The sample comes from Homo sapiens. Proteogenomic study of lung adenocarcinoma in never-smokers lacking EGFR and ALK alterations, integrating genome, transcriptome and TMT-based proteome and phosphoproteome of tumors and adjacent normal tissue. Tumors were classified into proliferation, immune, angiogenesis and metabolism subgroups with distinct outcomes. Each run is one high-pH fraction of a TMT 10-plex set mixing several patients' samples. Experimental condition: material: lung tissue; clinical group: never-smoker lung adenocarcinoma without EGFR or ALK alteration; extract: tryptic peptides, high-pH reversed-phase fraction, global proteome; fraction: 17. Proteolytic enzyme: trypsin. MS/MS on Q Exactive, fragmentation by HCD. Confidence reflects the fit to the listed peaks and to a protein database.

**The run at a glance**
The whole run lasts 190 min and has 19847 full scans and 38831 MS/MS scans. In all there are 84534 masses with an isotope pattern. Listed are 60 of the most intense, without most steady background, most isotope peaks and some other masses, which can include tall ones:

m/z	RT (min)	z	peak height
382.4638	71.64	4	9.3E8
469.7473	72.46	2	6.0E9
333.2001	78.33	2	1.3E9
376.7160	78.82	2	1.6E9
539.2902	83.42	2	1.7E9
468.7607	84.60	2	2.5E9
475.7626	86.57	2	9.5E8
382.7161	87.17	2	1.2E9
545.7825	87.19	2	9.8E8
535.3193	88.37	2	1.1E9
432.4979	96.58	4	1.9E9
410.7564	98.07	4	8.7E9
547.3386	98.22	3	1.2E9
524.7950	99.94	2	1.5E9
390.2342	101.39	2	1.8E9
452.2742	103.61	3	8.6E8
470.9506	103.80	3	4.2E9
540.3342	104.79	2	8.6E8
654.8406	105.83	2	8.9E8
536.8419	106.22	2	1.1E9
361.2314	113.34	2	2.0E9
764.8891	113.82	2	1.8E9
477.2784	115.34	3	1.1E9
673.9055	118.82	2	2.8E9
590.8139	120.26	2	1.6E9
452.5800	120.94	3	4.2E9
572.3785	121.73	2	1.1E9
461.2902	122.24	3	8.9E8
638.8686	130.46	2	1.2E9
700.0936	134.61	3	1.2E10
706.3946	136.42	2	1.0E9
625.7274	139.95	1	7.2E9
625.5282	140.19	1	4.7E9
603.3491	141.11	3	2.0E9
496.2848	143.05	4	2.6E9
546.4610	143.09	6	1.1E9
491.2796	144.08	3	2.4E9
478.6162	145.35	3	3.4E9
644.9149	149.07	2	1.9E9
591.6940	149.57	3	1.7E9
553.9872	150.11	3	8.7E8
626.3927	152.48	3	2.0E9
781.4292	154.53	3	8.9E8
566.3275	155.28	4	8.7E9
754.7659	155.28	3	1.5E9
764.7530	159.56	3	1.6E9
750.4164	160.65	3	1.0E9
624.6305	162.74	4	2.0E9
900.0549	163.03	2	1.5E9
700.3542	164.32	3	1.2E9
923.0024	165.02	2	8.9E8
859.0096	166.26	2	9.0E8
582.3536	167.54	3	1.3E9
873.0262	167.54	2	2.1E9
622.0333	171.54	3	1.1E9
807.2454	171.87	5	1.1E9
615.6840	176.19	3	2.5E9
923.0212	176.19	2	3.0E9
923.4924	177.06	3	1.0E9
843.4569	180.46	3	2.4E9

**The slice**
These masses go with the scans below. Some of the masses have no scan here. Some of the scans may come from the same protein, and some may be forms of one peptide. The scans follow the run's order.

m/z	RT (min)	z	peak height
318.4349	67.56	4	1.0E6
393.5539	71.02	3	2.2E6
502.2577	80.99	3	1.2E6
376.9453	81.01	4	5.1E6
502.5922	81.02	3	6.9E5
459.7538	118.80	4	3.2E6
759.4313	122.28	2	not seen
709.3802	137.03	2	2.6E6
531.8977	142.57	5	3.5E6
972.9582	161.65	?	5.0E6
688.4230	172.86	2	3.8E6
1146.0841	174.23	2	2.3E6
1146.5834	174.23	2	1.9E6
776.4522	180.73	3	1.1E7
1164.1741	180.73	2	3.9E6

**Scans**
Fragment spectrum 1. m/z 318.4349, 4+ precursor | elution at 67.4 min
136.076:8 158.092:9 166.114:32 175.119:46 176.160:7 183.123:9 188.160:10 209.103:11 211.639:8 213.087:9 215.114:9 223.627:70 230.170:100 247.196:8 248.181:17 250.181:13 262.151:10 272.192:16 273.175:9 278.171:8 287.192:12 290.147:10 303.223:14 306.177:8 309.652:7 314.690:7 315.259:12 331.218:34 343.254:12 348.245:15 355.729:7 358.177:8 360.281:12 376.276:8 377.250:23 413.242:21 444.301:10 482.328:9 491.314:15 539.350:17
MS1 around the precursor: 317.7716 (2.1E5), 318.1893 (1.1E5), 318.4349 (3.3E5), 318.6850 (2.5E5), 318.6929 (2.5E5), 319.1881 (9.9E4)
Candidates, best first:
#1 [TMT6plex]-LRGPGDDRR (confidence 99%)
Annotation: 158.092 [y1-NH3]; 166.114 [y2(2+)]; 175.119 [y1]; 215.114 [y3-NH3(2+)]; 223.627 [y3(2+)]; 230.170 [intact tag]; 250.181 [b2(2+)]; 309.652 [y5(2+)]; 315.259 [a1]; 331.218 [y2]; 343.254 [b1]; 355.729 [b5(2+)]; 358.177 [y6(2+)]; 413.242 [b6(2+)]; 482.328 [b2-NH3]; 539.350 [b3-NH3]

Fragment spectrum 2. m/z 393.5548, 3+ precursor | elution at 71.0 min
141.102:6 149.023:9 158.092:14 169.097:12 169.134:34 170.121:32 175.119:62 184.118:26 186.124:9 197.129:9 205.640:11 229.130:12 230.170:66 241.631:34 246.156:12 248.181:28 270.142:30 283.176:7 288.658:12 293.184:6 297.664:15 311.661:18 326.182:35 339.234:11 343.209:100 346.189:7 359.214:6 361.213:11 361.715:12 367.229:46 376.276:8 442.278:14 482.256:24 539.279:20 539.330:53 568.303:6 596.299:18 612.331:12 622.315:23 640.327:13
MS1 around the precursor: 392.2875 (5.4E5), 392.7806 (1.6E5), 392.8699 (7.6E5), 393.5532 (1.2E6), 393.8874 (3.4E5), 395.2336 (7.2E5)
Candidates, best first:
#1 [TMT6plex]-HDGTPVPAR (confidence 99%)
Annotation: 141.102 [int(PA-CO)]; 158.092 [y1-NH3]; 169.097 [int(PA)]; 169.134 [int(PV-CO)]; 175.119 [y1]; 184.118 [b1(2+)]; 197.129 [int(PV)]; 229.130 [y2-NH3]; 230.170 [intact tag]; 241.631 [b2(2+)]; 246.156 [y2]; 270.142 [b3(2+)]; 311.661 [b4-H2O(2+)]; 326.182 [y3-NH3]; 339.234 [a1]; 343.209 [y3]; 367.229 [b1]; 442.278 [y4]; 482.256 [b2]; 539.279 [b3]; 539.330 [y5]; 612.331 [a4]; 622.315 [b4-H2O]; 640.327 [b4]

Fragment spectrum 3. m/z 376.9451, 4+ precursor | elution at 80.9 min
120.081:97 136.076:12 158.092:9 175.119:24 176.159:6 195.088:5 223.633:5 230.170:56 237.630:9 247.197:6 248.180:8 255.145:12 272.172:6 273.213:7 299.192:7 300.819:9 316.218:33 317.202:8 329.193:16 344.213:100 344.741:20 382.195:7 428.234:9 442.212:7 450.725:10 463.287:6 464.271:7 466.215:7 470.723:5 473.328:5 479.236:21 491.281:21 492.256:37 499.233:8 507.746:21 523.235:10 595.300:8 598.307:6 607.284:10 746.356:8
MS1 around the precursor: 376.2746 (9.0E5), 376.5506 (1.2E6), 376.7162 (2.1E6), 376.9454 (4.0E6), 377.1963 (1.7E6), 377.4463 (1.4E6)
Candidates, best first:
#1 [TMT6plex]-NFGGHRDYGPR (confidence 99%)
Annotation: 120.081 [Imm-F]; 136.076 [Imm-Y]; 158.092 [y1-NH3]; 175.119 [y1]; 195.088 [int(GH)]; 230.170 [intact tag]; 255.145 [y2-NH3]; 272.172 [y2]; 300.819 [y7(3+)]; 316.218 [a1]; 329.193 [y3]; 344.213 [b1]; 382.195 [y6(2+)]; 442.212 [y7-NH3(2+)]; 450.725 [y7(2+)]; 463.287 [a2]; 466.215 [int(GHRD)]; 470.723 [y8-NH3(2+)]; 479.236 [y8(2+)]; 491.281 [b2]; 492.256 [y4]; 499.233 [y9-NH3(2+)]; 507.746 [y9(2+)]; 607.284 [y5]; 746.356 [y6-NH3]

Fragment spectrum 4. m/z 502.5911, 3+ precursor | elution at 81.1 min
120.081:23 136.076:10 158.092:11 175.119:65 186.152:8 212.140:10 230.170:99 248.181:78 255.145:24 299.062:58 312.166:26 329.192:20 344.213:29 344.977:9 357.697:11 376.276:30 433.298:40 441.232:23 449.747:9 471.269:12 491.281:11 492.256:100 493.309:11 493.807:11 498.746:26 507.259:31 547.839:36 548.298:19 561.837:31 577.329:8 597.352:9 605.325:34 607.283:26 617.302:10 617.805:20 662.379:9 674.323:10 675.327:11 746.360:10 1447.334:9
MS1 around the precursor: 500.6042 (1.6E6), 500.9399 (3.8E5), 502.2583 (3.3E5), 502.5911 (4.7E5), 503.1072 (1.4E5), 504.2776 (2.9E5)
Candidates, best first:
#1 [TMT6plex]-NFGGHRDYGPR with an M+1 precursor (confidence 99%)
Annotation: 120.081 [Imm-F]; 136.076 [Imm-Y]; 158.092 [y1-NH3]; 175.119 [y1]; 230.170 [intact tag]; 255.145 [y2-NH3]; 312.166 [y3-NH3]; 329.192 [y3]; 344.213 [b1]; 441.232 [b6-NH3(2+)]; 449.747 [b6(2+)]; 491.281 [b2]; 492.256 [y4]; 498.746 [b7-NH3(2+)]; 507.259 [b7(2+)]; 548.298 [b3]; 577.329 [a4]; 605.325 [b4]; 607.283 [y5]; 617.302 [b9(2+)]; 617.805 [b9(2+) M+1]; 746.360 [y6-NH3]

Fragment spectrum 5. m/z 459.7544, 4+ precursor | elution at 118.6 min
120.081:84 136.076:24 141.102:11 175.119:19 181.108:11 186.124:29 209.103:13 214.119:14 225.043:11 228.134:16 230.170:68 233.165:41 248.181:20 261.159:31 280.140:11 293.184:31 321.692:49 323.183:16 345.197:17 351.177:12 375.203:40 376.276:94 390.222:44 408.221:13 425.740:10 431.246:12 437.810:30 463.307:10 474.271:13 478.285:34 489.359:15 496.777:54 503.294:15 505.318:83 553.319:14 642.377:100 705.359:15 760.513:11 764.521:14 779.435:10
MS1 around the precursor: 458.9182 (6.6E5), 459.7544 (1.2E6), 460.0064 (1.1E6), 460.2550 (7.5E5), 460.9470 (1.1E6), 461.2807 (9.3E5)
Candidates, best first:
#1 FLNVQELAAAHHEK[TMT6plex] (confidence 99%)
Annotation: 120.081 [Imm-F]; 181.108 [int(AH-CO)]; 186.124 [int(NV-CO)]; 209.103 [int(AH)]; 214.119 [int(NV)]; 228.134 [int(LN)]; 230.170 [intact tag]; 233.165 [a2]; 261.159 [b2]; 280.140 [int(AAH)]; 321.692 [y3(2+)]; 351.177 [int(AAAH)]; 375.203 [b3]; 376.276 [y1]; 390.222 [y4(2+)]; 425.740 [y5(2+)]; 474.271 [b4]; 496.777 [y7(2+)]; 505.318 [y2]; 553.319 [y8(2+)]; 642.377 [y3]; 779.435 [y4]

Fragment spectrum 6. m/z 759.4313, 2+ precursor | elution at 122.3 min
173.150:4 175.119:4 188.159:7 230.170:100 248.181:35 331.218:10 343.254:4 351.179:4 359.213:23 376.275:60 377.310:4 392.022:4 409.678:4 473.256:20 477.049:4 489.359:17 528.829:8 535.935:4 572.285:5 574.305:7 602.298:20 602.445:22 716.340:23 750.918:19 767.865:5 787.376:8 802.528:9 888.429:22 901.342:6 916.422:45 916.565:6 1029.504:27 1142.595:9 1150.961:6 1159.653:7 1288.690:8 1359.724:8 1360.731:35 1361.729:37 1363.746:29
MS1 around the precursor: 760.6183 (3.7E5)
Candidates, best first:
#1 [TMT6plex]-ENENAELLK[TMT6plex] (confidence 99%)
Annotation: 230.170 [intact tag]; 331.218 [a1]; 359.213 [b1]; 376.275 [y1]; 473.256 [b2]; 489.359 [y2]; 574.305 [a3]; 602.298 [b3]; 602.445 [y3]; 716.340 [b4]; 750.918 [parent-NH3(2+)]; 787.376 [b5]; 802.528 [y5]; 888.429 [a6]; 916.422 [b6]; 916.565 [y6]; 1029.504 [b7]; 1142.595 [b8]; 1159.653 [y8]

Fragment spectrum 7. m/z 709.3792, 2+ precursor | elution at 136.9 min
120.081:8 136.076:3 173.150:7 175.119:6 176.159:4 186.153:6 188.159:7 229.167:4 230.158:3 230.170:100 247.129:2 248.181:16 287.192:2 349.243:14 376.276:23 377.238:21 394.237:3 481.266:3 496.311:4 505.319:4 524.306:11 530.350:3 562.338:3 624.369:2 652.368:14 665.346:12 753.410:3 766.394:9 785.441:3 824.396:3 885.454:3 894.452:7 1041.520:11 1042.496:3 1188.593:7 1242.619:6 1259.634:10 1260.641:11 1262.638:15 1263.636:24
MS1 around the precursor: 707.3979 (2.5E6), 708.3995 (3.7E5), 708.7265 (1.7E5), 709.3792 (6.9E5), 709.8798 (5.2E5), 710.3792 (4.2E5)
Candidates, best first:
#1 [TMT6plex]-FFQTC[Carbamidomethyl]EK[TMT6plex] (confidence 99%)
Annotation: 120.081 [Imm-F]; 230.170 [intact tag]; 349.243 [a1]; 376.276 [y1]; 377.238 [b1]; 496.311 [a2]; 505.319 [y2]; 524.306 [b2]; 624.369 [a3]; 652.368 [b3]; 665.346 [y3]; 753.410 [b4]; 766.394 [y4]; 894.452 [y5]; 1041.520 [y6]; 1042.496 [b6]

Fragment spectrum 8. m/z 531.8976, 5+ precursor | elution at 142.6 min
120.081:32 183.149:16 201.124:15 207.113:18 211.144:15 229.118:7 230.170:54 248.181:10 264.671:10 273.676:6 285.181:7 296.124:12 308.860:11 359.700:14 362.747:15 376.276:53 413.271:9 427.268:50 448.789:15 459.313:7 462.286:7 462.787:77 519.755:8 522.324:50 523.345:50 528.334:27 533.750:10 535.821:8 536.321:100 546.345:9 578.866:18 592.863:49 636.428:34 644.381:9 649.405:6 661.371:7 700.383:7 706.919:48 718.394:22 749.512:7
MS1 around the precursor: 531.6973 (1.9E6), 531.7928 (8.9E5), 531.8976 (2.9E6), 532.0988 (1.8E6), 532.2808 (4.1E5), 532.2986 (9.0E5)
Candidates, best first:
#1 [TMT6plex]-K[TMT6plex]HEAFLLDLNSFGDSM[Oxidation]K[TMT6plex] (confidence 90%)
Annotation: 120.081 [Imm-F]; 201.124 [int(LD-CO)]; 229.118 [int(LD)]; 230.170 [intact tag]; 285.181 [b3(3+)]; 308.860 [b4(3+)]; 362.747 [b2(2+)]; 376.276 [y1]; 427.268 [b3(2+)]; 459.313 [y2-CH4SO]; 462.787 [b4(2+)]; 536.321 [b5(2+)]; 546.345 [y3-CH4SO]; 592.863 [b6(2+)]; 649.405 [b7(2+)]; 661.371 [y4-CH4SO]; 706.919 [b8(2+)]; 718.394 [y5-CH4SO]

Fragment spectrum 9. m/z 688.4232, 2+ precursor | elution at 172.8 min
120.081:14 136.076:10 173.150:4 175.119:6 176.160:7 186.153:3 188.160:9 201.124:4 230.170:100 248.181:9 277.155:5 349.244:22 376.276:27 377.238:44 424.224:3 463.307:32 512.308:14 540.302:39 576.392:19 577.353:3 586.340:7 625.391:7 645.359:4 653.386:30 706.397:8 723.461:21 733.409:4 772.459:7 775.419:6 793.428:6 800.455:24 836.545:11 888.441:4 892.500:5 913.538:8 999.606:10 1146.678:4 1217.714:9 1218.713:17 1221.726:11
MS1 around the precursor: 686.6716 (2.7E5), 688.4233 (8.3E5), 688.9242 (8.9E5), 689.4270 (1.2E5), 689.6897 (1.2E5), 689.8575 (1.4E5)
Candidates, best first:
#1 [TMT6plex]-FYLFLSK[TMT6plex] (confidence 99%)
Annotation: 120.081 [Imm-F]; 136.076 [Imm-Y]; 201.124 [int(LS)]; 230.170 [intact tag]; 277.155 [int(YL)]; 349.244 [a1]; 376.276 [y1]; 377.238 [b1]; 424.224 [int(YLF)]; 463.307 [y2]; 512.308 [a2]; 540.302 [b2]; 576.392 [y3]; 625.391 [a3]; 653.386 [b3]; 723.461 [y4]; 772.459 [a4]; 800.455 [b4]; 836.545 [y5]; 913.538 [b5]; 999.606 [y6]
Probable co-eluting peptide: [TMT6plex]-FLSESVLAVAGDEEVIR [z=3] - 175.119 [y1]; 577.353 [b3]; 645.359 [y5]; 706.397 [b4]; 793.428 [b5]; 888.441 [y8]; 892.500 [b6]

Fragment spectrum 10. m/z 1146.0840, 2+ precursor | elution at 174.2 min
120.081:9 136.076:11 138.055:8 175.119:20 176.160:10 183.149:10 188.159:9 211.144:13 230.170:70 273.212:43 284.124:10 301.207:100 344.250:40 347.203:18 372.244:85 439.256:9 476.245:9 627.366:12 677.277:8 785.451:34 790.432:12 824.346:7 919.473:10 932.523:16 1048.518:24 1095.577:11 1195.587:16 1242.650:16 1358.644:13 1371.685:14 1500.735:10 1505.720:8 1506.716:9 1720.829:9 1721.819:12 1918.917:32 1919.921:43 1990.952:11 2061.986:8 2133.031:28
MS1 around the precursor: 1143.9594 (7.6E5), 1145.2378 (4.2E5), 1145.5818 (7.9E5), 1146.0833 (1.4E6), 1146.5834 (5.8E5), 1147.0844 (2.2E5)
Candidates, best first:
#1 [TMT6plex]-AAPTGYEEFYFPLVEATR with an M+1 precursor (confidence 99%)
Annotation: 120.081 [Imm-F]; 136.076 [Imm-Y]; 175.119 [y1]; 183.149 [int(PL-CO)]; 211.144 [int(PL)]; 230.170 [intact tag]; 273.212 [a1]; 301.207 [b1]; 344.250 [a2]; 347.203 [y3]; 372.244 [b2]; 439.256 [int(PLVE)]; 476.245 [y4]; 627.366 [b5]; 677.277 [int(PTGYEE)]; 785.451 [y7]; 790.432 [b6]; 919.473 [b7]; 932.523 [y8]; 1048.518 [b8]; 1095.577 [y9]; 1195.587 [b9]; 1242.650 [y10]; 1358.644 [b10]; 1371.685 [y11]; 1500.735 [y12]; 1505.720 [b11]; 1506.716 [b11 M+1]; 1720.829 [y14]; 1721.819 [y14 M+1]; 1918.917 [y16]; 1919.921 [y16 M+1]

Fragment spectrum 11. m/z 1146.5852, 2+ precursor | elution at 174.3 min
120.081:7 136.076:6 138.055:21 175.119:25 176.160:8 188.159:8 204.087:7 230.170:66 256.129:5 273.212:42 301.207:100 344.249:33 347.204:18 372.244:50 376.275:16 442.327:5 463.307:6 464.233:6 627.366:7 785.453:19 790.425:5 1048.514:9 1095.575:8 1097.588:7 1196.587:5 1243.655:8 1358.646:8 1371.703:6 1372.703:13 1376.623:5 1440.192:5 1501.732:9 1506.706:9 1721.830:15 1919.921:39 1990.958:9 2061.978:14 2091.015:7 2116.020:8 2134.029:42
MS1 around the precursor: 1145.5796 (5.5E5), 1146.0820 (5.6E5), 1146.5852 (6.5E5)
Candidates, best first:
#1 [TMT6plex]-AAPTGYEEFYFPLVEATR with an M+2 precursor (confidence 99%)
Annotation: 120.081 [Imm-F]; 136.076 [Imm-Y]; 175.119 [y1]; 230.170 [intact tag]; 256.129 [int(PTG)]; 273.212 [a1]; 301.207 [b1]; 344.249 [a2]; 347.204 [y3]; 372.244 [b2]; 627.366 [b5]; 785.453 [y7]; 790.425 [b6]; 1048.514 [b8]; 1095.575 [y9]; 1358.646 [b10]; 1371.703 [y11]; 1372.703 [y11 M+1]

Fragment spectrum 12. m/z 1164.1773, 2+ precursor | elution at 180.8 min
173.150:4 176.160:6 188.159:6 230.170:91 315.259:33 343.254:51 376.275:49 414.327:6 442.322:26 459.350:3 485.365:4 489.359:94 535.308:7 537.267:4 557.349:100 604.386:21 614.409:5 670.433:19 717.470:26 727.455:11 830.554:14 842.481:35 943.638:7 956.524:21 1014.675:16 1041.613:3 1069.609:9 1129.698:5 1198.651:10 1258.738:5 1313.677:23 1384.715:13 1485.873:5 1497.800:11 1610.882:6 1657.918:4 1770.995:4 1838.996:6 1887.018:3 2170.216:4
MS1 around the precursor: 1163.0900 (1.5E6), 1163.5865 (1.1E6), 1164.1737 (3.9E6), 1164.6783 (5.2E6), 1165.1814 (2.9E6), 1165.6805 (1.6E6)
Candidates, best first:
#1 [TMT6plex]-IVDLGDNLEDALILDIK[TMT6plex] (confidence 99%)
Annotation: 230.170 [intact tag]; 315.259 [a1]; 343.254 [b1]; 376.275 [y1]; 414.327 [a2]; 442.322 [b2]; 489.359 [y2]; 557.349 [b3]; 604.386 [y3]; 670.433 [b4]; 717.470 [y4]; 727.455 [b5]; 830.554 [y5]; 842.481 [b6]; 943.638 [y6]; 956.524 [b7]; 1014.675 [y7]; 1041.613 [a8]; 1069.609 [b8]; 1129.698 [y8]; 1198.651 [b9]; 1258.738 [y9]; 1313.677 [b10]; 1384.715 [b11]; 1485.873 [y11]; 1497.800 [b12]; 1610.882 [b13]; 1657.918 [y13]; 1770.995 [y14]; 1838.996 [b15]

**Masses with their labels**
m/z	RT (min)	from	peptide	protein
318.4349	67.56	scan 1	[TMT6plex]-LRGPGDDRR	APOBR
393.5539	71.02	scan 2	[TMT6plex]-HDGTPVPAR	APOBR
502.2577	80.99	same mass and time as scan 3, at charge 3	[TMT6plex]-NFGGHRDYGPR	TAF15
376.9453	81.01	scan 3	[TMT6plex]-NFGGHRDYGPR	TAF15
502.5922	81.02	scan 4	[TMT6plex]-NFGGHRDYGPR with an M+1 precursor	TAF15
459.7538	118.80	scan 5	FLNVQELAAAHHEK[TMT6plex]	SPTA1
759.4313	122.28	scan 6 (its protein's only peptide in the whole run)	[TMT6plex]-ENENAELLK[TMT6plex]	CCDC92 (rests on one peptide)
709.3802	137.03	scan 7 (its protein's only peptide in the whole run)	[TMT6plex]-FFQTC[Carbamidomethyl]EK[TMT6plex]	XPR1 (rests on one peptide)
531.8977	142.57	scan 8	[TMT6plex]-K[TMT6plex]HEAFLLDLNSFGDSM[Oxidation]K[TMT6plex]	SPTA1
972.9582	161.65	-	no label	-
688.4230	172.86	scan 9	[TMT6plex]-FYLFLSK[TMT6plex]	SPTA1
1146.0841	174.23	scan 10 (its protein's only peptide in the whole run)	[TMT6plex]-AAPTGYEEFYFPLVEATR with an M+1 precursor	MUC3A (or a close relative) (rests on one peptide)
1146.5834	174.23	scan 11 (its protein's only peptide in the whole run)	[TMT6plex]-AAPTGYEEFYFPLVEATR with an M+2 precursor	MUC3A (or a close relative) (rests on one peptide)
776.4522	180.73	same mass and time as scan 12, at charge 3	[TMT6plex]-IVDLGDNLEDALILDIK[TMT6plex]	SPTA1
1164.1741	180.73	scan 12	[TMT6plex]-IVDLGDNLEDALILDIK[TMT6plex]	SPTA1

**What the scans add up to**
- Scans 1 and 2: 2 peptides of Apolipoprotein B receptor (APOBR, Q0VD83). These scans cover residues 81-89 and 1060-1068 of its 1097 residues.
- Scans 5, 8, 9 and 12: 4 peptides of Spectrin alpha chain, erythrocytic 1 (SPTA1, P02549). These scans cover residues 940-956, 1291-1297, 1695-1708 and 2216-2232 of its 2419 residues.